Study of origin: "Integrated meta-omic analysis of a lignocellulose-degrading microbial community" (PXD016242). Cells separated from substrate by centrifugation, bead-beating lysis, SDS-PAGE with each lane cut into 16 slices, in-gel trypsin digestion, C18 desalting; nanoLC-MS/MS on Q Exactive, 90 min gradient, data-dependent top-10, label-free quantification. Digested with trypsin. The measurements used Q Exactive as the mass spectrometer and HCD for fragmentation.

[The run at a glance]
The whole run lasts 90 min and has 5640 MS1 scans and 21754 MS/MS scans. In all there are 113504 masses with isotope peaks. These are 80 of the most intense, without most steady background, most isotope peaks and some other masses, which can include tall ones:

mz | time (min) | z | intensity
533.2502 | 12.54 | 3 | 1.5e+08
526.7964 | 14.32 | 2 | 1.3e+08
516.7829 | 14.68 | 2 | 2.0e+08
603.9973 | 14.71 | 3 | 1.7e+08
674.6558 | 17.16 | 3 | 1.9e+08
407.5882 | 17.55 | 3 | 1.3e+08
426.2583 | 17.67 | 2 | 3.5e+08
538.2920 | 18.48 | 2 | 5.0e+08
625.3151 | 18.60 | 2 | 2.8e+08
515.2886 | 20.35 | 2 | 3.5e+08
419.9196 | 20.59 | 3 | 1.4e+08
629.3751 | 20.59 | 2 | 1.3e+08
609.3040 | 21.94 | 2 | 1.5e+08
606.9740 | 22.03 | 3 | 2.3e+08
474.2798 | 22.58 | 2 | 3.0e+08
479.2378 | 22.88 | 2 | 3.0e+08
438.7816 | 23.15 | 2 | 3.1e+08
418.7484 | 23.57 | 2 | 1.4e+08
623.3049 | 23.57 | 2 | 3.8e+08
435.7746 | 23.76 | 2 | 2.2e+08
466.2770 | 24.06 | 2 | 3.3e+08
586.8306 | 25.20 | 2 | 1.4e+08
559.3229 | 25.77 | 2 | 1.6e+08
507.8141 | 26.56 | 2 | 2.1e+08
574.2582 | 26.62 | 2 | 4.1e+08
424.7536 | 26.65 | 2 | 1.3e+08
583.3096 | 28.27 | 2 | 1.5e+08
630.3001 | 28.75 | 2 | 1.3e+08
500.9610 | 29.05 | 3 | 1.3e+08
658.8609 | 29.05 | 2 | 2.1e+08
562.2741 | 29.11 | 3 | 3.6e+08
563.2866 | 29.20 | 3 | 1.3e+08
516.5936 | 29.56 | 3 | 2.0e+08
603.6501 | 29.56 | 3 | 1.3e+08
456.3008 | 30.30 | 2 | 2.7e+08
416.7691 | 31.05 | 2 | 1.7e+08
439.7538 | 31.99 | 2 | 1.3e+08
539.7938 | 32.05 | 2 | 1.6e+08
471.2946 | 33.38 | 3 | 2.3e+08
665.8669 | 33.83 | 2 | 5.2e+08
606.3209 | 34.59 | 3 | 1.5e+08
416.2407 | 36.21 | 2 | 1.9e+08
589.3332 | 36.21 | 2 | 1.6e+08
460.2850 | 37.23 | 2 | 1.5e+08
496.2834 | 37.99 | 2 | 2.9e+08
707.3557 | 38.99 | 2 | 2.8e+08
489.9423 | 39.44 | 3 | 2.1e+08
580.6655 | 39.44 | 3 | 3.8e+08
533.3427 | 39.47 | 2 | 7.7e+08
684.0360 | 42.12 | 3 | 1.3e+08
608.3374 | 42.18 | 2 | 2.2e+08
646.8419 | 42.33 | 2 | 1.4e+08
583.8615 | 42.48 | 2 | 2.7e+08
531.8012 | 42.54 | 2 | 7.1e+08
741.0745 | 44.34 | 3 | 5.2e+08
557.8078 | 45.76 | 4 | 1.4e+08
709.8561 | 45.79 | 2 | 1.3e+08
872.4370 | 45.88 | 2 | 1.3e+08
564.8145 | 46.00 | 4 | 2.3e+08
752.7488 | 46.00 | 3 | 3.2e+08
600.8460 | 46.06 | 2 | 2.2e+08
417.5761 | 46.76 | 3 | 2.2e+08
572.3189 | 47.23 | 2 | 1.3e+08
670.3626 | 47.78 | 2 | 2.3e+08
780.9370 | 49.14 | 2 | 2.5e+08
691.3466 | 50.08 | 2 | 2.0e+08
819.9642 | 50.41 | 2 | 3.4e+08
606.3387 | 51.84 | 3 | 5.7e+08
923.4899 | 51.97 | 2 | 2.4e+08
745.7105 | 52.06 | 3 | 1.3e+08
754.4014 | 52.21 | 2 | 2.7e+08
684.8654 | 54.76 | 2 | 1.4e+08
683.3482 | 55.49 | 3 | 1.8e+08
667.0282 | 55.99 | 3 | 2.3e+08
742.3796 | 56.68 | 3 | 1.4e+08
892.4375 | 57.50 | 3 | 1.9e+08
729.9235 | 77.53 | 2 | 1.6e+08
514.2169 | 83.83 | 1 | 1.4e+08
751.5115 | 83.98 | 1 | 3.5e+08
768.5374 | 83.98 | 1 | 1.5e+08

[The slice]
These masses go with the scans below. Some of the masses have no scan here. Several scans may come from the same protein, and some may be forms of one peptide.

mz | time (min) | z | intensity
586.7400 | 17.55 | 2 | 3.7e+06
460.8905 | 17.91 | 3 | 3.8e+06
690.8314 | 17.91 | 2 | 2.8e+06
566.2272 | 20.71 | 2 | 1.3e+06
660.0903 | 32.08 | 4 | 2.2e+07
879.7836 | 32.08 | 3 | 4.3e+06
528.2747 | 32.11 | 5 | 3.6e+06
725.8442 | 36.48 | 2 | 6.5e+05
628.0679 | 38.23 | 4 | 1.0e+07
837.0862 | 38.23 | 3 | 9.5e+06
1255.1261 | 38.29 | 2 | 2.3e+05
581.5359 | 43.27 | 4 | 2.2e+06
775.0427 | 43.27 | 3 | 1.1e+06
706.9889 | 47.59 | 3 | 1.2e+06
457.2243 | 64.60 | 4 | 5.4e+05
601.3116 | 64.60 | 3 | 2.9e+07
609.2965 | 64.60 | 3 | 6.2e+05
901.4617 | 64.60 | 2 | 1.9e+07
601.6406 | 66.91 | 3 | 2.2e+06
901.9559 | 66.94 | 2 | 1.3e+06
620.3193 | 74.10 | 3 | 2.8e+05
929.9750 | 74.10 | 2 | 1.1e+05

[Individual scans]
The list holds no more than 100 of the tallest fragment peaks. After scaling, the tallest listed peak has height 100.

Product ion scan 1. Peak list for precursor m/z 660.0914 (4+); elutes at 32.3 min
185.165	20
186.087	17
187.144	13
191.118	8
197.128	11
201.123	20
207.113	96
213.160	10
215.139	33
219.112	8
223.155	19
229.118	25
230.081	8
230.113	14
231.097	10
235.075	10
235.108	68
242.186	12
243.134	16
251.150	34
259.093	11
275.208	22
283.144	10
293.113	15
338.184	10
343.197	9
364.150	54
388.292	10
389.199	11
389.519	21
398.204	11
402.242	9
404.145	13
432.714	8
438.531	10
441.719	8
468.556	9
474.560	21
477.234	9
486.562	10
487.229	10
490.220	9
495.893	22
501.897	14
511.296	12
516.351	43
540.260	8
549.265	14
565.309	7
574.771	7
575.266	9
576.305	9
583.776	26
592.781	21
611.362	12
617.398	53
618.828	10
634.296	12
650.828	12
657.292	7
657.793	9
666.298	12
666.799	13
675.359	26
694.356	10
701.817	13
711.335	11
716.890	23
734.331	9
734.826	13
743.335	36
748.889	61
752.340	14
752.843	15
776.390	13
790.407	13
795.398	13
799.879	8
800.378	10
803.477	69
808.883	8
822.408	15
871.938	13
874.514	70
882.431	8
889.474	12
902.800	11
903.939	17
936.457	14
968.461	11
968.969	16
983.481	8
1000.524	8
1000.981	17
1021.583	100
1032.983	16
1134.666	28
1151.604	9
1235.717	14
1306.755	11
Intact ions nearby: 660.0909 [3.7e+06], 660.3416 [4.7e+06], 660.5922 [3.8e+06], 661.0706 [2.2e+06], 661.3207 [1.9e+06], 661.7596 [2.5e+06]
Call: HLKGEETSTNSM[Oxidation]ATIFAWTGALKK
Confidence in the match: 99%
Next best: none in contention
Fragment ions:
187.144	int. TI-CO
191.118	int. FA-CO
197.128	int. TI-H2O
215.139	int. TI
219.112	int. FA
223.155	a2
230.113	int. TGA
231.097	int. ET
235.075	int. SM[Oxidation]
242.186	int. LK
251.150	b2
259.093	int. EE
275.208	y2
343.197	int. TGAL
388.292	y3
389.199	b7-H2O++
398.204	b7++
402.242	y7++
432.714	b8-H2O++
441.719	b8++
501.897	b14+++
511.296	y9++
516.351	y5
540.260	b10-H2O++
549.265	b10++
565.309	b5
583.776	b11-H2O++
592.781	b11++
617.398	y6
657.292	b12-H2O++
657.793	b12-H2O++ iso1
666.298	b12++
666.799	b12++ iso1
694.356	b6
701.817	b13++
743.335	b14-H2O++
752.340	b14++
752.843	b14++ iso1
795.398	b7
799.879	b15-H2O++
800.378	b15-H2O++ iso1
803.477	y7
808.883	b15++
874.514	y8
882.431	b8
983.481	b9
1021.583	y9
1134.666	y10
1235.717	y11
1306.755	y12

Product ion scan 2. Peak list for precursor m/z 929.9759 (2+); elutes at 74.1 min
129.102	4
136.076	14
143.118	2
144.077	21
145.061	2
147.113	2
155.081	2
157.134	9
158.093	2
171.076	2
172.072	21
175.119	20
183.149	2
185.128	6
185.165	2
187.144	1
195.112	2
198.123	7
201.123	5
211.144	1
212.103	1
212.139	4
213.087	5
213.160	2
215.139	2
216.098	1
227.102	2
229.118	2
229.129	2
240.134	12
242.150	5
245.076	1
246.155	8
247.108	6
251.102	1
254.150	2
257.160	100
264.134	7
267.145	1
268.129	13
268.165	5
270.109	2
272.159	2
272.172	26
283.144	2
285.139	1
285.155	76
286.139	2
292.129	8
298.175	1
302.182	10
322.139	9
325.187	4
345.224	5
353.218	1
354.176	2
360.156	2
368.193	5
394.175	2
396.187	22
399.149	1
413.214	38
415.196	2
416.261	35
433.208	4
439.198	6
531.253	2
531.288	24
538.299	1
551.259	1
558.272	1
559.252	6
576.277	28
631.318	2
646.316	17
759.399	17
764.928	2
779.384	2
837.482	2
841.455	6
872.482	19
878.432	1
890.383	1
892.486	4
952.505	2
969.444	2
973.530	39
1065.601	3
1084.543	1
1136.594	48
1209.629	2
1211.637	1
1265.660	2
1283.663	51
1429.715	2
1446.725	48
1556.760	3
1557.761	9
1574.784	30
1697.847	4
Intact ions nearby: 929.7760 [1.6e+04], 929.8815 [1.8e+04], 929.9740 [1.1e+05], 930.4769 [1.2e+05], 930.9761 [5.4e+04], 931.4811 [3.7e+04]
Call: [Carbamidomethyl]-NLQYFYTLIDDAVAR
Confidence in the match: 80%
Next best: none of these (prob. 20%)
Fragment ions:
136.076	Y immonium
144.077	a1
158.093	y1-NH3
172.072	b1
175.119	y1
187.144	int. TL-CO
201.123	int. ID-CO
215.139	int. TL
229.118	int. ID
229.129	y2-NH3
242.150	int. LQ
246.155	y2
257.160	a2
264.134	int. QY-CO
267.145	b2-H2O
268.129	b2-NH3
285.155	b2
286.139	int. DAV
292.129	int. QY
345.224	y3
396.187	b3-NH3
413.214	b3
416.261	y4
439.198	int. QYF
531.288	y5
558.272	b4-H2O
559.252	b4-NH3
576.277	b4
646.316	y6
759.399	y7
779.384	y13-NH3++
872.482	y8
969.444	b7-H2O
973.530	y9
1136.594	y10
1265.660	y11-H2O
1283.663	y11
1446.725	y12
1557.761	y13-NH3
1574.784	y13

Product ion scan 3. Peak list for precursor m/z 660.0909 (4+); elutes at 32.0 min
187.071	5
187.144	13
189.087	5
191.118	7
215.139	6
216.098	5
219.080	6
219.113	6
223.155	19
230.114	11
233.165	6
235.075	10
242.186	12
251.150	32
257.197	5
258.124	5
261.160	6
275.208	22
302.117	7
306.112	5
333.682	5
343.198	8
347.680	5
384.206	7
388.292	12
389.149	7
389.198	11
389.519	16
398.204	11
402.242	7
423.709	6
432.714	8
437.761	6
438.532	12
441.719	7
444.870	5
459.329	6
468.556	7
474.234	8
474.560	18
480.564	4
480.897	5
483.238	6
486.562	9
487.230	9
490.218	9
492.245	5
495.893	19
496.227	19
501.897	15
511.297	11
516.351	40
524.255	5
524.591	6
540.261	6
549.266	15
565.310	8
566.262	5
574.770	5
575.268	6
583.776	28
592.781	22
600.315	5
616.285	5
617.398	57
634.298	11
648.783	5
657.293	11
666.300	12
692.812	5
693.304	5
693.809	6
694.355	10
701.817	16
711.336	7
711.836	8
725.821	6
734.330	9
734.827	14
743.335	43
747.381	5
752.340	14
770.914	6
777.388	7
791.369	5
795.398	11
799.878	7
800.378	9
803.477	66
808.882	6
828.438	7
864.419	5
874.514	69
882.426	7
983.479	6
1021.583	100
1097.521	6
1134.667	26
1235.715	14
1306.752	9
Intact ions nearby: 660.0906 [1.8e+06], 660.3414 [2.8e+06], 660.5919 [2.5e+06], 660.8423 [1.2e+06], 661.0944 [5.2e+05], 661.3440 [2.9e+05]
The same precursor as scan 1 and at about the same time. The peaks in common include scan 1's y7, y7++, y8, y9, y9++, y10, y11 and y12.
Call: HLKGEETSTNSM[Oxidation]ATIFAWTGALKK
Confidence in the match: 99%
Next best: none in contention
Fragment ions:
187.071	int. GE
187.144	int. TI-CO
189.087	int. TS
191.118	int. FA-CO
215.139	int. TI
216.098	int. TN
219.080	int. M[Oxidation]A
219.113	int. FA
223.155	a2
230.114	int. TGA
233.165	int. IF-CO
235.075	int. SM[Oxidation]
242.186	int. LK
251.150	b2
257.197	y2-H2O
258.124	int. AW
261.160	int. IF
275.208	y2
306.112	int. SM[Oxidation]A
343.198	int. TGAL
347.680	b6++
388.292	y3
389.198	b7-H2O++
398.204	b7++
402.242	y7++
432.714	b8-H2O++
437.761	y8++
441.719	b8++
459.329	y4
483.238	b9-H2O++
492.245	b9++
501.897	b14+++
511.297	y9++
516.351	y5
540.261	b10-H2O++
549.266	b10++
565.310	b5
583.776	b11-H2O++
592.781	b11++
617.398	y6
657.293	b12-H2O++
666.300	b12++
692.812	b13-H2O++
693.304	b13-NH3++
693.809	b13-NH3++ iso1
694.355	b6
701.817	b13++
743.335	b14-H2O++
752.340	b14++
770.914	y14++
777.388	b7-H2O
795.398	b7
799.878	b15-H2O++
800.378	b15-H2O++ iso1
803.477	y7
808.882	b15++
864.419	b8-H2O
874.514	y8
882.426	b8
983.479	b9
1021.583	y9
1097.521	b10
1134.667	y10
1235.715	y11
1306.752	y12

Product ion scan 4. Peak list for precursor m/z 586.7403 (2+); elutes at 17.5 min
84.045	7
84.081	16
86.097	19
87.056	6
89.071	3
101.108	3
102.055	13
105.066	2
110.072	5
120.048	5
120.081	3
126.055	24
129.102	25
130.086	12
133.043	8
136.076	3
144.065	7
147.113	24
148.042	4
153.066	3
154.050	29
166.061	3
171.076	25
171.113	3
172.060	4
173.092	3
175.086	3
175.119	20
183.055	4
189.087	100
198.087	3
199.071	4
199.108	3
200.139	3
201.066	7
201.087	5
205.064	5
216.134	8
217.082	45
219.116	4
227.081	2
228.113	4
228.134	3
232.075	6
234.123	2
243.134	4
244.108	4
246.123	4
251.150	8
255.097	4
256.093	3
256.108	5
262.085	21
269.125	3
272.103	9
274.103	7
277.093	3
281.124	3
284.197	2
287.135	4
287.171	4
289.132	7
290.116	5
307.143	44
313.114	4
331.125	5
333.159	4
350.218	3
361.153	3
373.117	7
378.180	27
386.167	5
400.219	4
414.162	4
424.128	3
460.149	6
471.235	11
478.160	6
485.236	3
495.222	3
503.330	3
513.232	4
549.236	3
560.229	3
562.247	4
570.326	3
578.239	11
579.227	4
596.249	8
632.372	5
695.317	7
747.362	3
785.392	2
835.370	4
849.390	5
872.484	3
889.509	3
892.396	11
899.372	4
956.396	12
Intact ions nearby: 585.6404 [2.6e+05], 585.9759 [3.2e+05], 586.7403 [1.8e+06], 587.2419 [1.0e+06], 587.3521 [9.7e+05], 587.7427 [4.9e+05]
Call: SEGGM[Oxidation]VW[Dioxidation]AC[Carbamidomethyl]K
Confidence in the match: 90%
Next best: none in contention
Fragment ions:
84.045	E-H2O immonium
84.081	K-NH3 immonium
101.108	K immonium
102.055	E immonium
129.102	y1-H2O
130.086	y1-NH3
133.043	C(cam) immonium
147.113	y1
189.087	a2
199.071	b2-H2O
217.082	b2
256.093	b3-H2O
262.085	int. GGM[Oxidation]
274.103	b3
289.132	y2-H2O
290.116	y2-NH3
307.143	y2
313.114	b4-H2O
331.125	b4
361.153	y3-NH3
378.180	y3
414.162	b5-CH4SO
460.149	b5-H2O
478.160	b5
513.232	b6-CH4SO
578.239	y4-H2O
579.227	y4-NH3
596.249	y4
695.317	y5
892.396	y8-CH4SO
899.372	y7
956.396	y8

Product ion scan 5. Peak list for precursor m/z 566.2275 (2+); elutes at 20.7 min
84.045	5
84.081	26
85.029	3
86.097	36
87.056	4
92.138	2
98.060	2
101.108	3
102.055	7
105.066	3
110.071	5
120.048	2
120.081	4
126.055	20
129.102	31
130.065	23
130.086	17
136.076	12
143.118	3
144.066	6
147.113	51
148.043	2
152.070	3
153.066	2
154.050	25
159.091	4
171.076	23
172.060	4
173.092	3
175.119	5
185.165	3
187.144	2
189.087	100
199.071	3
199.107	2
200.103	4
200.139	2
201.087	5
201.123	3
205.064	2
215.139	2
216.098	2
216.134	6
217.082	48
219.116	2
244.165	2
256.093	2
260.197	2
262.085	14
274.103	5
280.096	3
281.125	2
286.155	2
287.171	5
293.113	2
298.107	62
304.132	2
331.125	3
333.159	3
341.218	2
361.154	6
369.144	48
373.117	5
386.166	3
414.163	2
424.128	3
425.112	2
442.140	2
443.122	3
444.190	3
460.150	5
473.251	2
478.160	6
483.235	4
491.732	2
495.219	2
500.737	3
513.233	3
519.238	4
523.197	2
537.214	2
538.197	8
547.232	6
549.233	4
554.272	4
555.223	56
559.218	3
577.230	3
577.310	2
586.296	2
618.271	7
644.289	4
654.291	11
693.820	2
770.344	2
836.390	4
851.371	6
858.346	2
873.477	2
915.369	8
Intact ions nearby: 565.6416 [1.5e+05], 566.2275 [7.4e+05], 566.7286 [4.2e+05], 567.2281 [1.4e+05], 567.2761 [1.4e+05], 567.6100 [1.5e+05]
Relative to scan 4, this peptide measures about 41.03 Da lighter. Recurring here: scan 4's b2, b3, b4, b5 and y1. Moved by the same mass: that scan's y4 to 555.223, y5 to 654.291, y7 to 858.346, y8 to 915.369.
Call: SEGGM[Oxidation]VWAC[Trioxidation]K
Confidence in the match: 90%
Next best: none in contention
Fragment ions:
84.045	E-H2O immonium
84.081	K-NH3 immonium
101.108	K immonium
102.055	E immonium
129.102	y1-H2O
130.086	y1-NH3
147.113	y1
159.091	W immonium
189.087	a2
199.071	b2-H2O
205.064	int. GM[Oxidation]
217.082	b2
256.093	b3-H2O
262.085	int. GGM[Oxidation]
274.103	b3
280.096	y2-H2O
286.155	int. VW
298.107	y2
304.132	int. GM[Oxidation]V
331.125	b4
361.154	int. GGM[Oxidation]V
369.144	y3
414.163	b5-CH4SO
460.150	b5-H2O
478.160	b5
513.233	b6-CH4SO
537.214	y4-H2O
538.197	y4-NH3
549.233	a6
555.223	y4
559.218	b6-H2O
577.230	b6
654.291	y5
770.344	b8-CH4SO
851.371	y8-CH4SO
858.346	y7
915.369	y8

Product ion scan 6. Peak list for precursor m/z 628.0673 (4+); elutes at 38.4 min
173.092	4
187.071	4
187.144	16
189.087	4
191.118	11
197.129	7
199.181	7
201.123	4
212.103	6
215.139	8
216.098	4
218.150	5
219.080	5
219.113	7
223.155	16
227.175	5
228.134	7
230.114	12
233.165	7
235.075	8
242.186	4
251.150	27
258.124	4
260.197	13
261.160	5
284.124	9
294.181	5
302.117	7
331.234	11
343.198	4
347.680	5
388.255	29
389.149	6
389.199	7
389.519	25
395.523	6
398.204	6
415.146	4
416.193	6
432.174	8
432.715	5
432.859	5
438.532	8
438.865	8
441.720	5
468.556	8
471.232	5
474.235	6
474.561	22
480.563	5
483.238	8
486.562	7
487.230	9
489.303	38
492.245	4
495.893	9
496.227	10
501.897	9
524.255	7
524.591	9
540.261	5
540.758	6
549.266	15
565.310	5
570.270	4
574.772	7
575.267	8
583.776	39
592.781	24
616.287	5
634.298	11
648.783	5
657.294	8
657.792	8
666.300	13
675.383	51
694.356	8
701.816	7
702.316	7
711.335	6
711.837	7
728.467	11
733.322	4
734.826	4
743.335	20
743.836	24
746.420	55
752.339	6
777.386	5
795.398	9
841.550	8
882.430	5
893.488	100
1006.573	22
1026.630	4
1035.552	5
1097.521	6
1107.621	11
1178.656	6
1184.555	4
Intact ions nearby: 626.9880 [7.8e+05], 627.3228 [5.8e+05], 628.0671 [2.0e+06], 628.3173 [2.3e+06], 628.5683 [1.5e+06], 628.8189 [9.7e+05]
Relative to scan 3, the neutral mass is about 128.09 Da lighter. Recurring here: that scan's b9++, b10, b10++, b11++, b12++, b13++, b14++ and b14+++. Shifted by that mass: scan 3's y3 to 260.197 (y2 here), y4 to 331.234 (y3 here), y5 to 388.255 (y4 here), y6 to 489.303 (y5 here), y7 to 675.383 (y6 here).
Call: HLKGEETSTNSM[Oxidation]ATIFAWTGALK
Confidence in the match: 99%
Next best: none in contention
Fragment ions:
173.092	int. AT
187.071	int. GE
187.144	int. TI-CO
189.087	int. TS
191.118	int. FA-CO
197.129	int. TI-H2O
212.103	int. TGA-H2O
215.139	int. TI
216.098	int. TN
219.080	int. M[Oxidation]A
219.113	int. FA
223.155	a2
230.114	int. TGA
233.165	int. IF-CO
235.075	int. SM[Oxidation]
242.186	y2-H2O
251.150	b2
258.124	int. AW
260.197	y2
261.160	int. IF
331.234	y3
343.198	int. TGAL
347.680	b6++
388.255	y4
389.199	b7-H2O++
395.523	b11+++
398.204	b7++
416.193	int. AWTG
432.715	b8-H2O++
441.720	b8++
483.238	b9-H2O++
489.303	y5
492.245	b9++
501.897	b14+++
540.261	b10-H2O++
540.758	b10-H2O++ iso1
549.266	b10++
565.310	b5
583.776	b11-H2O++
592.781	b11++
657.294	b12-H2O++
657.792	b12-H2O++ iso1
666.300	b12++
675.383	y6
694.356	b6
701.816	b13++
702.316	b13++ iso1
743.335	b14-H2O++
743.836	b14-H2O++ iso1
746.420	y7
752.339	b14++
777.386	b7-H2O
795.398	b7
882.430	b8
893.488	y8
1006.573	y9
1097.521	b10
1107.621	y10
1178.656	y11
1184.555	b11

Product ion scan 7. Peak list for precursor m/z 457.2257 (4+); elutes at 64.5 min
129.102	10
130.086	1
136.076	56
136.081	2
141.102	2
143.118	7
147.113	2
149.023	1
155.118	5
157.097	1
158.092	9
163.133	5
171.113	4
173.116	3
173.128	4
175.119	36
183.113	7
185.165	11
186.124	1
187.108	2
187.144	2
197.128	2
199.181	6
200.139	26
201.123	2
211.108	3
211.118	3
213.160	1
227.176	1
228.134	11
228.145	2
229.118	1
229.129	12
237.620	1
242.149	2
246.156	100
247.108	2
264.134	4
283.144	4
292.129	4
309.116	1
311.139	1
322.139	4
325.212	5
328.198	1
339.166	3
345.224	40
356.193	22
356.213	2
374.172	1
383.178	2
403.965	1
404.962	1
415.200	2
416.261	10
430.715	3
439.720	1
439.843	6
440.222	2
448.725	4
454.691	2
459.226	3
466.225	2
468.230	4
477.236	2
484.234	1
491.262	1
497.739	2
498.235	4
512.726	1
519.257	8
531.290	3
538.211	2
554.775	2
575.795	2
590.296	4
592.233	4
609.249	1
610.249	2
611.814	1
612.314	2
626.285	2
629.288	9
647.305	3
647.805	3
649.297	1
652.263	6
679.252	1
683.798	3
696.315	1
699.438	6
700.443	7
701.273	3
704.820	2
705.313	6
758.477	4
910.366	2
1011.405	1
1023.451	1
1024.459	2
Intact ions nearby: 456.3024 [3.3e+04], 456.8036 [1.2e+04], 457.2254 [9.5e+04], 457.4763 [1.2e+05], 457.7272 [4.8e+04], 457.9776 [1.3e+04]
Call: NLQYFYTLIDDAVAR plus an aluminium ion in place of three protons (+23.958 Da), site not determined
Confidence in the match: 90%
Next best: none in contention
Fragment ions:
136.076	Y immonium
143.118	int. AV-CO
158.092	y1-NH3
171.113	int. AV
173.116	y3++
175.119	y1
199.181	int. LI-CO
200.139	a2
211.108	b2-NH3
227.176	int. LI
228.134	b2
228.145	y2-H2O
229.129	y2-NH3
242.149	int. LQ
246.156	y2
264.134	int. QY-CO
283.144	int. YF-CO
292.129	int. QY
311.139	int. YF
328.198	a3
339.166	b3-NH3
345.224	y3
356.193	b3
383.178	y7-H2O++
416.261	y4
439.720	y8-H2O++
448.725	y8++
491.262	a4
519.257	b4
531.290	y5
649.297	b5-NH3
652.263	y6-H2O

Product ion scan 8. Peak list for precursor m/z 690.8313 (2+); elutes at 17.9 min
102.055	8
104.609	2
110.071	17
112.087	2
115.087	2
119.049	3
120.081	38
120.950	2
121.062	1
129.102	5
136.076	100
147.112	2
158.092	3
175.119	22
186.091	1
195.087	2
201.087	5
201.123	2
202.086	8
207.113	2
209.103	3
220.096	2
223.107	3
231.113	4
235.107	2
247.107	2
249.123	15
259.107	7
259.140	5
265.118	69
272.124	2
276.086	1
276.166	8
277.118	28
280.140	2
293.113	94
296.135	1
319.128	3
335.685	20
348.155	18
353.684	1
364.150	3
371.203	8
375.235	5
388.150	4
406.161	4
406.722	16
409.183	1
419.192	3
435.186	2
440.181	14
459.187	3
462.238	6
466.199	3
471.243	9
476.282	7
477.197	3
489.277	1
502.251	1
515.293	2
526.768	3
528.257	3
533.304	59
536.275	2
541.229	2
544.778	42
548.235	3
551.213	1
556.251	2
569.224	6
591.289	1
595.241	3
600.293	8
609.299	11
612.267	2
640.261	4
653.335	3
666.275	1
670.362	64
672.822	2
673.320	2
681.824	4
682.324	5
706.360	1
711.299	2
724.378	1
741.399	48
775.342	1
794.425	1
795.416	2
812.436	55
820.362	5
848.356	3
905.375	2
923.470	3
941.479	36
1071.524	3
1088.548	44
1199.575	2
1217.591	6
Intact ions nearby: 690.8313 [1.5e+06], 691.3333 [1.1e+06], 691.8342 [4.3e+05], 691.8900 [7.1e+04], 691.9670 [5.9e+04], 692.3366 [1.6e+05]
Call: YEFEAAHGTVTR
Confidence in the match: 99%
Next best: none in contention
Fragment ions:
102.055	E immonium
110.071	H immonium
112.087	R-NH3 immonium
120.081	F immonium
136.076	Y immonium
158.092	y1-NH3
175.119	y1
195.087	int. HG
201.087	int. EA
201.123	int. TV
209.103	int. AH
249.123	int. EF-CO
259.107	int. EF-H2O
259.140	y2-NH3
265.118	a2
272.124	int. EAA
276.166	y2
277.118	int. EF
280.140	int. AAH
293.113	b2
296.135	int. HGT
335.685	y6++
348.155	int. FEA
371.203	y7++
375.235	y3
388.150	int. EFE-H2O
406.161	int. EFE
406.722	y8++
409.183	int. EAAH
419.192	int. FEAA
440.181	b3
462.238	y9-H2O++
471.243	y9++
476.282	y4
477.197	int. EFEA
515.293	y5-H2O
533.304	y5
541.229	a4
544.778	y10++
551.213	b4-H2O
569.224	b4
600.293	y11-H2O++
609.299	y11++
612.267	a5
640.261	b5
653.335	y6-NH3
670.362	y6
681.824	precursor-H2O++
682.324	precursor-H2O++ iso1
711.299	b6
724.378	y7-NH3
741.399	y7
794.425	y8-H2O
795.416	y8-NH3
812.436	y8
820.362	a7
848.356	b7
905.375	b8
923.470	y9-H2O
941.479	y9
1071.524	y10-NH3
1088.548	y10
1199.575	y11-H2O
1217.591	y11

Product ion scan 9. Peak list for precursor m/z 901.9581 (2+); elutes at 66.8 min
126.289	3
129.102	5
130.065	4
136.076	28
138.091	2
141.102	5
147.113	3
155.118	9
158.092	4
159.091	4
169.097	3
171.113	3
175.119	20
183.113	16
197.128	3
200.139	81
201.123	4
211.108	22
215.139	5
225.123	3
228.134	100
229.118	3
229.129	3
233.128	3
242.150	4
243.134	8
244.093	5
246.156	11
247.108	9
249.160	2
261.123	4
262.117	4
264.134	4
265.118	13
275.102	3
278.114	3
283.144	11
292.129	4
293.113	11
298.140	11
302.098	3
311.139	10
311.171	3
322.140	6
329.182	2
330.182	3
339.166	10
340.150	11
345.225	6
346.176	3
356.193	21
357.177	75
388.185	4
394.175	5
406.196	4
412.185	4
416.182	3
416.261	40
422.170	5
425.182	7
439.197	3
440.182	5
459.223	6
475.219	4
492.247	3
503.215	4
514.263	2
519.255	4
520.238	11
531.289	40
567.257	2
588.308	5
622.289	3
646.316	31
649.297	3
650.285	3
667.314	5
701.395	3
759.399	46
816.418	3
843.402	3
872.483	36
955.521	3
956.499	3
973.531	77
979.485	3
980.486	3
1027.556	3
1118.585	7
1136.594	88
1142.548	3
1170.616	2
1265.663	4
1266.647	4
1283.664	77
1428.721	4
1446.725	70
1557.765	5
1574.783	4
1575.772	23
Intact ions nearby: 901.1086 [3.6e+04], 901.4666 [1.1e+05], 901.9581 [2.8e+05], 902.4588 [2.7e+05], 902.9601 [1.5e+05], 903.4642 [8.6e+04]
Against scan 7, this peptide measures about 22.97 Da lighter. The peaks in common include that scan's b2, y1, y2, y3, y4 and y5.
Call: NLQ[Deamidated]YFYTLIDDAVAR
Confidence in the match: 98%
Next best: none in contention
Fragment ions:
136.076	Y immonium
158.092	y1-NH3
171.113	int. AV
175.119	y1
197.128	int. TL-H2O
200.139	a2
201.123	int. ID-CO
211.108	b2-NH3
215.139	int. TL
228.134	b2
229.118	int. ID
229.129	y2-NH3
242.150	int. AVA
243.134	int. LQ[Deamidated]
246.156	y2
247.108	int. YT-H2O
265.118	int. YT
283.144	int. YF-CO
293.113	int. Q[Deamidated]Y
302.098	int. DDA
311.139	int. YF
329.182	a3
339.166	b3-H2O
340.150	b3-NH3
345.225	y3
357.177	b3
394.175	int. FYT-H2O
406.196	int. LQ[Deamidated]Y
412.185	int. FYT
416.261	y4
440.182	int. Q[Deamidated]YF
492.247	a4
503.215	b4-NH3
514.263	y5-NH3
520.238	b4
531.289	y5
646.316	y6
649.297	b5-H2O
650.285	b5-NH3
667.314	b5
759.399	y7
872.483	y8
955.521	y9-H2O
956.499	y9-NH3
973.531	y9
1118.585	y10-H2O
1136.594	y10
1265.663	y11-H2O
1266.647	y11-NH3
1283.664	y11
1428.721	y12-H2O
1446.725	y12
1575.772	y13

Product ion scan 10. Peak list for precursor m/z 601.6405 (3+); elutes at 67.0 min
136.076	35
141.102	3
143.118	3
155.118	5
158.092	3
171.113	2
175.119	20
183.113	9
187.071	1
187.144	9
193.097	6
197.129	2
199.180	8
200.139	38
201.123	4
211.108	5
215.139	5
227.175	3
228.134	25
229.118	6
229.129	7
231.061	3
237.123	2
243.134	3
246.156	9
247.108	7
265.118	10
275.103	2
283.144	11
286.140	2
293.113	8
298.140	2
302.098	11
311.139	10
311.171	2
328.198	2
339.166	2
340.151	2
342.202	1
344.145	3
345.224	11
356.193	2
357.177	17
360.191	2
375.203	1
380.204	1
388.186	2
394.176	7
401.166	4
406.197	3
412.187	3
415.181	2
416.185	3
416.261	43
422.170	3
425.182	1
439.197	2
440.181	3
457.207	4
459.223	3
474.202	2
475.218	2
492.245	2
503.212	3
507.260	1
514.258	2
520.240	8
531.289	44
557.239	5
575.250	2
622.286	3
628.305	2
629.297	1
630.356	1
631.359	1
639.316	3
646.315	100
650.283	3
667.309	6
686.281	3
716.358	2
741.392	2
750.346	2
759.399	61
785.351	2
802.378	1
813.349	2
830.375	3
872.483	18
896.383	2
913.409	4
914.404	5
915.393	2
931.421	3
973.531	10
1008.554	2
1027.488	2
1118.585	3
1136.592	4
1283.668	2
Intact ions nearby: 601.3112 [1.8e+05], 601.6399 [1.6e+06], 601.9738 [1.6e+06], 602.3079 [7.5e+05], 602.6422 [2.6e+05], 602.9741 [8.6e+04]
Same neutral mass as scan 9, in a different charge state and at about the same time. Recurring here: scan 9's y4, y5, y6, y7, y8, y9, y10 and y11.
Call: NLQ[Deamidated]YFYTLIDDAVAR
Confidence in the match: 95%
Next best: none in contention
Fragment ions:
136.076	Y immonium
143.118	int. AV-CO
158.092	y1-NH3
171.113	int. AV
175.119	y1
187.071	int. DA
187.144	int. TL-CO
197.129	int. TL-H2O
199.180	int. LI-CO
200.139	a2
201.123	int. ID-CO
211.108	b2-NH3
215.139	int. TL
227.175	int. LI
228.134	b2
229.118	int. ID
229.129	y2-NH3
231.061	int. DD
237.123	int. YT-CO
243.134	int. LQ[Deamidated]
246.156	y2
247.108	int. YT-H2O
265.118	int. YT
283.144	int. YF-CO
286.140	int. DAV
293.113	int. Q[Deamidated]Y
302.098	int. DDA
311.139	int. YF
328.198	y3-NH3
339.166	b3-H2O
340.151	b3-NH3
342.202	int. LID
344.145	int. IDD
345.224	y3
357.177	b3
380.204	y7++
394.176	int. FYT-H2O
401.166	int. DDAV
406.197	int. LQ[Deamidated]Y
412.187	int. FYT
415.181	int. IDDA
416.261	y4
440.181	int. Q[Deamidated]YF
474.202	int. YFY
492.245	a4
503.212	b4-NH3
514.258	y5-NH3
520.240	b4
531.289	y5
575.250	int. YFYT
628.305	y6-H2O
639.316	a5
646.315	y6
650.283	b5-NH3
667.309	b5
741.392	y7-H2O
759.399	y7
802.378	a6
813.349	b6-NH3
830.375	b6
872.483	y8
913.409	b7-H2O
931.421	b7
973.531	y9
1118.585	y10-H2O
1136.592	y10
1283.668	y11

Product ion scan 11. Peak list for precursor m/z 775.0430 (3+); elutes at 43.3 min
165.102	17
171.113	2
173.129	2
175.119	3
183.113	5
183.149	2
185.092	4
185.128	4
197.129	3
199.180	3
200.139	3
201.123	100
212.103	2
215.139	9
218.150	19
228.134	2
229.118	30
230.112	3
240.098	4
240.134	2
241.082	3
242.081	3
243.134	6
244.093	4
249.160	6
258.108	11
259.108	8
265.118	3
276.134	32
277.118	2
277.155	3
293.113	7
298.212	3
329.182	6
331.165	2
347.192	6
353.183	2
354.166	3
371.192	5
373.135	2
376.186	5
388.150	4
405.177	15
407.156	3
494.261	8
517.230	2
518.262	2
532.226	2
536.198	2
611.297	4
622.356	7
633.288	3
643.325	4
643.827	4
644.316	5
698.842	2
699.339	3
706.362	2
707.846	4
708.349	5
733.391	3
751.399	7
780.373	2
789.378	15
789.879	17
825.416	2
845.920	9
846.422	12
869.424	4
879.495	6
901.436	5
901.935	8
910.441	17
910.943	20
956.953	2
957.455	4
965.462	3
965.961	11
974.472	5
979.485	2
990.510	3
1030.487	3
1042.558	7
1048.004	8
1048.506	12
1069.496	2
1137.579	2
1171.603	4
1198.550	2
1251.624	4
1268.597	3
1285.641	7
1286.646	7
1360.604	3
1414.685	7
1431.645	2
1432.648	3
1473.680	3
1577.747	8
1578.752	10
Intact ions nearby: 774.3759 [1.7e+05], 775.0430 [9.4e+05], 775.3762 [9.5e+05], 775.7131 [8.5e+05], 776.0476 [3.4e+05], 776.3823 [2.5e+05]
Call: DIFQEIYENEYKEKFEAK
Confidence in the match: 99%
Next best: none in contention
Fragment ions:
200.139	y2-H2O
201.123	a2
215.139	int. EI-CO
218.150	y2
229.118	b2
230.112	int. QE-CO
240.098	int. QE-H2O
243.134	int. EI
244.093	int. EN
249.160	int. IY-CO
258.108	int. QE
259.108	int. FE-H2O
265.118	int. YE-CO
276.134	int. FQ
277.118	int. FE
277.155	int. IY
293.113	int. YE
329.182	y3-H2O
347.192	y3
353.183	int. QEI-H2O
371.192	int. QEI
373.135	int. ENE
376.186	b3
405.177	int. FQE
407.156	int. YEN
494.261	y4
518.262	int. IFQE
536.198	int. YENE
622.356	y5
633.288	b5
643.325	y10++
643.827	y10++ iso1
698.842	y11-H2O++
699.339	y11-NH3++
707.846	y11++
708.349	y11++ iso1
733.391	y6-H2O
751.399	y6
780.373	y12-H2O++
789.378	y12++
789.879	y12++ iso1
845.920	y13++
846.422	y13++ iso1
879.495	y7
901.436	y14-H2O++
901.935	y14-NH3++
910.441	y14++
910.943	y14++ iso1
965.462	y15-H2O++
965.961	y15-NH3++
974.472	y15++
1042.558	y8
1048.004	y16++
1048.506	y16++ iso1
1171.603	y9
1285.641	y10
1286.646	y10 iso1
1414.685	y11
1577.747	y12
1578.752	y12 iso1

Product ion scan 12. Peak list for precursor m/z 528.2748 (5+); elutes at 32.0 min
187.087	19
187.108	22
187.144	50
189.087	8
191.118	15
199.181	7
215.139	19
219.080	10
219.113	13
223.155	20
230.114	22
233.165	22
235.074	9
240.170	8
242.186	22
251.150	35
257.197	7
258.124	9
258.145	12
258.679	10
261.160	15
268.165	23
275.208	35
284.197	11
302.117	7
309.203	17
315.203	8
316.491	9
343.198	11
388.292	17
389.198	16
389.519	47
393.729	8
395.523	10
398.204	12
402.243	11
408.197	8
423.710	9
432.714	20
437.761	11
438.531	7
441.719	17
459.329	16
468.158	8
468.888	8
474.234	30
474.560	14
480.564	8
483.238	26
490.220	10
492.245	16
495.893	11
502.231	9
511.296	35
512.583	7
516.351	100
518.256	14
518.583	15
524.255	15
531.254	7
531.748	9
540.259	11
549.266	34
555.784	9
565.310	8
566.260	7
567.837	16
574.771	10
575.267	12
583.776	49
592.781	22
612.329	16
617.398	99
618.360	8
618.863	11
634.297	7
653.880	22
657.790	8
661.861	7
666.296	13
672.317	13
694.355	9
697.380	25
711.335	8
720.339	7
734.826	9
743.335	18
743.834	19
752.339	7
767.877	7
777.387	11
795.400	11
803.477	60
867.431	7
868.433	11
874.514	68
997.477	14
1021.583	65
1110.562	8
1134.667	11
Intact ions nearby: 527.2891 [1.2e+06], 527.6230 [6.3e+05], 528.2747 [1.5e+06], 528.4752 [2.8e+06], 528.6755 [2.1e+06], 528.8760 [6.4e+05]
Same neutral mass as scan 1, in a different charge state and at about the same time. The peaks in common include that scan's y5, y6, y7, y7++, y8, y9, y9++ and y10.
Call: HLKGEETSTNSM[Oxidation]ATIFAWTGALKK
Confidence in the match: 99%
Next best: none in contention
Fragment ions:
187.144	int. TI-CO
189.087	int. TS
191.118	int. FA-CO
215.139	int. TI
219.080	int. M[Oxidation]A
219.113	int. FA
223.155	a2
230.114	int. TGA
233.165	int. IF-CO
235.074	int. SM[Oxidation]
242.186	int. LK
251.150	b2
257.197	y2-H2O
258.124	int. AW
258.679	y5++
261.160	int. IF
275.208	y2
309.203	y6++
343.198	int. TGAL
388.292	y3
389.198	b7-H2O++
393.729	y7-NH3++
395.523	b11+++
398.204	b7++
402.243	y7++
432.714	b8-H2O++
437.761	y8++
441.719	b8++
459.329	y4
483.238	b9-H2O++
492.245	b9++
511.296	y9++
516.351	y5
540.259	b10-H2O++
549.266	b10++
565.310	b5
567.837	y10++
583.776	b11-H2O++
592.781	b11++
617.398	y6
618.360	y11++
618.863	y11++ iso1
653.880	y12++
657.790	b12-NH3++
666.296	b12++
694.355	b6
743.335	b14-H2O++
743.834	b14-NH3++
752.339	b14++
777.387	b7-H2O
795.400	b7
803.477	y7
874.514	y8
1021.583	y9
1134.667	y10

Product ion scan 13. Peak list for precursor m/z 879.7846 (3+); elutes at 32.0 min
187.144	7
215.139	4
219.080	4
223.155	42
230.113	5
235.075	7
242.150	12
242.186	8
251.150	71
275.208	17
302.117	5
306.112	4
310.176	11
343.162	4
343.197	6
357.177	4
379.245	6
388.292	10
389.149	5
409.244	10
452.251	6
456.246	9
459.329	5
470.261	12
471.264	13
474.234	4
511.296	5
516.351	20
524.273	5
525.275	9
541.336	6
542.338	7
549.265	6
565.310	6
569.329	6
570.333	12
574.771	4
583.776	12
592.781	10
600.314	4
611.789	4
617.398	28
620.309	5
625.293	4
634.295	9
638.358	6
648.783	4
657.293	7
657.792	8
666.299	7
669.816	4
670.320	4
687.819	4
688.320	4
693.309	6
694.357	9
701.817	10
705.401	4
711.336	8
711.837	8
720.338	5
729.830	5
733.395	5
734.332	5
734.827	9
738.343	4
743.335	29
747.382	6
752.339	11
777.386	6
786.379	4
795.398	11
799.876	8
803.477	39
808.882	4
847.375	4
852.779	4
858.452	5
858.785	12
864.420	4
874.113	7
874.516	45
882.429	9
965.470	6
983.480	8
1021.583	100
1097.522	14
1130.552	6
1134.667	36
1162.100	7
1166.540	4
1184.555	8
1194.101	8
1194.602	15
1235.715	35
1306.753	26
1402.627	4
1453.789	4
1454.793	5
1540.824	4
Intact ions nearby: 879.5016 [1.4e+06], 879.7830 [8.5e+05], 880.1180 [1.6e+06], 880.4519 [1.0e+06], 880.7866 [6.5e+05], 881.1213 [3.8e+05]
Same neutral mass as scan 3, at another charge and at about the same time. Shared peaks include that scan's y6, y7, y8, y9, y9++, y10, y11 and y12.
Call: HLKGEETSTNSM[Oxidation]ATIFAWTGALKK
Confidence in the match: 99%
Next best: none in contention
Fragment ions:
187.144	int. TI-CO
215.139	int. TI
219.080	int. M[Oxidation]A
223.155	a2
230.113	int. TGA
235.075	int. SM[Oxidation]
242.150	int. GAL
242.186	int. LK
251.150	b2
275.208	y2
306.112	int. SM[Oxidation]A
343.197	int. TGAL
379.245	b3
388.292	y3
459.329	y4
511.296	y9++
516.351	y5
549.265	b10++
565.310	b5
583.776	b11-H2O++
592.781	b11++
617.398	y6
657.293	b12-H2O++
657.792	b12-NH3++
666.299	b12++
693.309	b13-NH3++
694.357	b6
701.817	b13++
743.335	b14-H2O++
752.339	b14++
777.386	b7-H2O
795.398	b7
799.876	b15-H2O++
803.477	y7
808.882	b15++
858.452	precursor-CH4SO+++
858.785	precursor-CH4SO+++ iso1
864.420	b8-H2O
874.113	precursor-NH3+++
874.516	y8
882.429	b8
965.470	b9-H2O
983.480	b9
1021.583	y9
1097.522	b10
1134.667	y10
1162.100	y22-CH4SO++
1166.540	b11-H2O
1184.555	b11
1194.101	y22++
1194.602	y22++ iso1
1235.715	y11
1306.753	y12
1402.627	b13
1453.789	y13
1454.793	y13 iso1
1540.824	y14

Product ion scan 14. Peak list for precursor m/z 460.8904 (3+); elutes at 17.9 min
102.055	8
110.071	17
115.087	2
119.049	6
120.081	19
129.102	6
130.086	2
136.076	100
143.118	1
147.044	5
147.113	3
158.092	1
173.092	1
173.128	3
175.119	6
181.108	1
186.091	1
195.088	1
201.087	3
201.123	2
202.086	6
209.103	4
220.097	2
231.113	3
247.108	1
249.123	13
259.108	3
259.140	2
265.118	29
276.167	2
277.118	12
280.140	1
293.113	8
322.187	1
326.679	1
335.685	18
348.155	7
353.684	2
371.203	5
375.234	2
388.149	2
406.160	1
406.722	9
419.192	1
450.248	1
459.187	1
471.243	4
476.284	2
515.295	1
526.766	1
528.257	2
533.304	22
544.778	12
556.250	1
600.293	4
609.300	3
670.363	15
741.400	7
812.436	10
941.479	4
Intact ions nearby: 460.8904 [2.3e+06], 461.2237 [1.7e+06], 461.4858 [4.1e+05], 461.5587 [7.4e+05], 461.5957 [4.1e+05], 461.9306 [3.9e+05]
The same neutral mass as scan 8, in a different charge state and at about the same time. Recurring here: scan 8's y7, y7++, y8, y8++, y9, y9++, y10++ and y11++.
Call: YEFEAAHGTVTR
Confidence in the match: 99%
Next best: none in contention
Fragment ions:
102.055	E immonium
110.071	H immonium
120.081	F immonium
136.076	Y immonium
158.092	y1-NH3
173.092	int. EA-CO
173.128	int. TV-CO
175.119	y1
181.108	int. AH-CO
195.088	int. HG
201.087	int. EA
201.123	int. TV
209.103	int. AH
249.123	int. EF-CO
259.108	int. EF-H2O
259.140	y2-NH3
265.118	a2
276.167	y2
277.118	int. EF
280.140	int. AAH
293.113	b2
326.679	y6-H2O++
335.685	y6++
348.155	int. FEA
371.203	y7++
375.234	y3
388.149	int. EFE-H2O
406.160	int. EFE
406.722	y8++
419.192	int. FEAA
471.243	y9++
476.284	y4
515.295	y5-H2O
533.304	y5
544.778	y10++
600.293	y11-H2O++
609.300	y11++
670.363	y6
741.400	y7
812.436	y8
941.479	y9

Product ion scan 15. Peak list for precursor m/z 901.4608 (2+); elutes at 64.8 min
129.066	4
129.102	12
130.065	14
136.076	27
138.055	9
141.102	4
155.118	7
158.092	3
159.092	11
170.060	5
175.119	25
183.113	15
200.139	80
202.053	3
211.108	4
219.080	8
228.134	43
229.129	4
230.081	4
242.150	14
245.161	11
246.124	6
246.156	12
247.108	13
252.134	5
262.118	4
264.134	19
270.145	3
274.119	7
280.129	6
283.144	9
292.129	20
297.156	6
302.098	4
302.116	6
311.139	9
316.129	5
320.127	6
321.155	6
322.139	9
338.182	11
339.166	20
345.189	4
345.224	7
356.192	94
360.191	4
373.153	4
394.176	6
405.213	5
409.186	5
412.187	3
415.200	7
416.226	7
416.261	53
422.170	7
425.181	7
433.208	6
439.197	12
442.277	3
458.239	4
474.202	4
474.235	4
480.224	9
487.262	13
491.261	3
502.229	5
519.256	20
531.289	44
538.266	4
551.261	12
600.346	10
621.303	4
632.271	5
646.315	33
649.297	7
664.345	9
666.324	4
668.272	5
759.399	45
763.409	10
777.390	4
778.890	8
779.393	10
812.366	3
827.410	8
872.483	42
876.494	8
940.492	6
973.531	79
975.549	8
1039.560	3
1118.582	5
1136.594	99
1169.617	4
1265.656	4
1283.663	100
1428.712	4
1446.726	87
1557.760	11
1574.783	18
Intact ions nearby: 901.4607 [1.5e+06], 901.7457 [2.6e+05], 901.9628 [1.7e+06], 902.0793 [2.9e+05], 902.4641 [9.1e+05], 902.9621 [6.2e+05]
Relative to scan 10, this peptide measures about 0.99 Da lighter. The peaks in common include that scan's y4, y5, y6, y7, y8, y9, y10 and y11. Moved by the same mass: scan 10's b3 to 356.192, b4 to 519.256, b5 to 666.324.
Call: NLQYFYTLIDDAVAR
Confidence in the match: 99%
Next best: none in contention
Fragment ions:
136.076	Y immonium
158.092	y1-NH3
175.119	y1
200.139	a2
211.108	b2-NH3
228.134	b2
229.129	y2-NH3
242.150	int. LQ
246.156	y2
264.134	int. QY-CO
283.144	int. YF-CO
292.129	int. QY
302.098	int. DDA
311.139	int. YF
338.182	b3-H2O
339.166	b3-NH3
345.224	y3
356.192	b3
394.176	int. FYT-H2O
405.213	int. LQY
412.187	int. FYT
416.261	y4
439.197	int. QYF
474.202	int. YFY
491.261	a4
502.229	b4-NH3
519.256	b4
531.289	y5
646.315	y6
649.297	b5-NH3
666.324	b5
759.399	y7
778.890	y13-H2O++
779.393	y13-H2O++ iso1
812.366	b6-NH3
872.483	y8
973.531	y9
1118.582	y10-H2O
1136.594	y10
1265.656	y11-H2O
1283.663	y11
1428.712	y12-H2O
1446.726	y12
1557.760	y13-NH3
1574.783	y13

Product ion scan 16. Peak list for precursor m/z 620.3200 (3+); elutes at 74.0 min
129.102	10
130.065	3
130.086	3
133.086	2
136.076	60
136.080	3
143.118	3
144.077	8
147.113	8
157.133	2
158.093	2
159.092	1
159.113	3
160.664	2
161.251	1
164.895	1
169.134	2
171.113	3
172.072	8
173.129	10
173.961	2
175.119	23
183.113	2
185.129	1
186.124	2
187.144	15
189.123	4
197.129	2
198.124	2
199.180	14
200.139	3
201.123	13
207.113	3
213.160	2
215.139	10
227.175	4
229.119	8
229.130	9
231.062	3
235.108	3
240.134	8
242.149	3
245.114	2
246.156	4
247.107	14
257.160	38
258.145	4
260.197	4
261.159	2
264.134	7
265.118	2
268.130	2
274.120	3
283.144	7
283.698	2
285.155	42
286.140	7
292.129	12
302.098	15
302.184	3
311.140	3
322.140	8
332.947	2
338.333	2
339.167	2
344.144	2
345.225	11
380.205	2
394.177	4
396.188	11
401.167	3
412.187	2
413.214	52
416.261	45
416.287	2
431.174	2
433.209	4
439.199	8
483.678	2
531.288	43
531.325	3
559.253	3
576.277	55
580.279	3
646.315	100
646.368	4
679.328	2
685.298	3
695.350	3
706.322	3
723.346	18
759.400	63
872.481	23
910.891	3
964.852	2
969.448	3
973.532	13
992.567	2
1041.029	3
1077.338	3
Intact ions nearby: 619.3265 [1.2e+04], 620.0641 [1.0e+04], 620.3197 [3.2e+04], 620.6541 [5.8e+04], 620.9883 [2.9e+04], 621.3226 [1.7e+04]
Against scan 15, this peptide measures about 57.03 Da heavier. Shared peaks include scan 15's y2, y3, y4, y5, y6, y7, y8 and y9. Moved by the same mass: that scan's b3 to 413.214, b4 to 576.277, b5 to 723.346.
Call: [Carbamidomethyl]-NLQYFYTLIDDAVAR
Confidence in the match: 85%
Next best: none of these (prob. 15%)
Fragment ions:
136.076	Y immonium
143.118	int. AV-CO
144.077	a1
158.093	y1-NH3
171.113	int. AV
172.072	b1
175.119	y1
187.144	int. TL-CO
197.129	int. TL-H2O
199.180	int. LI-CO
201.123	int. ID-CO
215.139	int. TL
227.175	int. LI
229.119	int. ID
229.130	y2-NH3
231.062	int. DD
242.149	int. LQ
246.156	y2
247.107	int. YT-H2O
257.160	a2
264.134	int. QY-CO
265.118	int. YT
268.130	b2-NH3
283.144	int. YF-CO
285.155	b2
286.140	int. DAV
292.129	int. QY
302.098	int. DDA
311.140	int. YF
344.144	int. IDD
345.225	y3
380.205	y7++
394.177	int. FYT-H2O
396.188	b3-NH3
401.167	int. DDAV
412.187	int. FYT
413.214	b3
416.261	y4
439.199	int. QYF
531.288	y5
559.253	b4-NH3
576.277	b4
646.315	y6
695.350	a5
706.322	b5-NH3
723.346	b5
759.400	y7
872.481	y8
969.448	b7-H2O
973.532	y9

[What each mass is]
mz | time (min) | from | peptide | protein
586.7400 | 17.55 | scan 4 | SEGGM[Oxidation]VW[Dioxidation]AC[Carbamidomethyl]K | Isocitrate dehydrogenase [NADP] (A3DC45)
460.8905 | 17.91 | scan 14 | YEFEAAHGTVTR | Isocitrate dehydrogenase [NADP] (A3DC45)
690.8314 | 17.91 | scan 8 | YEFEAAHGTVTR | Isocitrate dehydrogenase [NADP] (A3DC45)
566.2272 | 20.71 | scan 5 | SEGGM[Oxidation]VWAC[Trioxidation]K | Isocitrate dehydrogenase [NADP] (A3DC45)
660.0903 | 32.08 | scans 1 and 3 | HLKGEETSTNSM[Oxidation]ATIFAWTGALKK | Isocitrate dehydrogenase [NADP] (A3DC45)
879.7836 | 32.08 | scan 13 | HLKGEETSTNSM[Oxidation]ATIFAWTGALKK | Isocitrate dehydrogenase [NADP] (A3DC45)
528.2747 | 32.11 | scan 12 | HLKGEETSTNSM[Oxidation]ATIFAWTGALKK | Isocitrate dehydrogenase [NADP] (A3DC45)
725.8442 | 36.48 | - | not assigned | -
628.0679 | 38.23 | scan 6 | HLKGEETSTNSM[Oxidation]ATIFAWTGALK | Isocitrate dehydrogenase [NADP] (A3DC45)
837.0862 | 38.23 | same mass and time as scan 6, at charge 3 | HLKGEETSTNSM[Oxidation]ATIFAWTGALK | Isocitrate dehydrogenase [NADP] (A3DC45)
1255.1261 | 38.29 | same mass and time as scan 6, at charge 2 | HLKGEETSTNSM[Oxidation]ATIFAWTGALK | Isocitrate dehydrogenase [NADP] (A3DC45)
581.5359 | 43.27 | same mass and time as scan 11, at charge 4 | DIFQEIYENEYKEKFEAK | Isocitrate dehydrogenase [NADP] (A3DC45)
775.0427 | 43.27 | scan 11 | DIFQEIYENEYKEKFEAK | Isocitrate dehydrogenase [NADP] (A3DC45)
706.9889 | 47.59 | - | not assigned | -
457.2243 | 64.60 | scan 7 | NLQYFYTLIDDAVAR + an aluminium ion in place of three protons (+23.958 Da) (site open) | Isocitrate dehydrogenase [NADP] (A3DC45)
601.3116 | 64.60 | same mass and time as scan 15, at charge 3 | NLQYFYTLIDDAVAR | Isocitrate dehydrogenase [NADP] (A3DC45)
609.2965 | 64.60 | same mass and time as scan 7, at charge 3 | NLQYFYTLIDDAVAR plus an aluminium ion in place of three protons (+23.958 Da), site not determined | Isocitrate dehydrogenase [NADP] (A3DC45)
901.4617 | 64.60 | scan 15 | NLQYFYTLIDDAVAR | Isocitrate dehydrogenase [NADP] (A3DC45)
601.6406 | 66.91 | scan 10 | NLQ[Deamidated]YFYTLIDDAVAR | Isocitrate dehydrogenase [NADP] (A3DC45)
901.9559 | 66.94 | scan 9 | NLQ[Deamidated]YFYTLIDDAVAR | Isocitrate dehydrogenase [NADP] (A3DC45)
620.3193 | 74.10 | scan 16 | [Carbamidomethyl]-NLQYFYTLIDDAVAR | Isocitrate dehydrogenase [NADP] (A3DC45)
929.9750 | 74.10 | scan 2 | [Carbamidomethyl]-NLQYFYTLIDDAVAR (uncertain) | Isocitrate dehydrogenase [NADP] (A3DC45), if the peptide is right

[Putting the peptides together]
- Scans 1, 3, 4, 5, 6, 7, 8, 9, 10, 11, 12, 13, 14, 15 and 16: 6 peptides of Isocitrate dehydrogenase [NADP] (Cthe_0285, A3DC45, Acetivibrio thermocellus). These scans cover residues 223-255, 259-268, 300-311 and 316-339 of its 402 residues. Scan 2 may belong here too.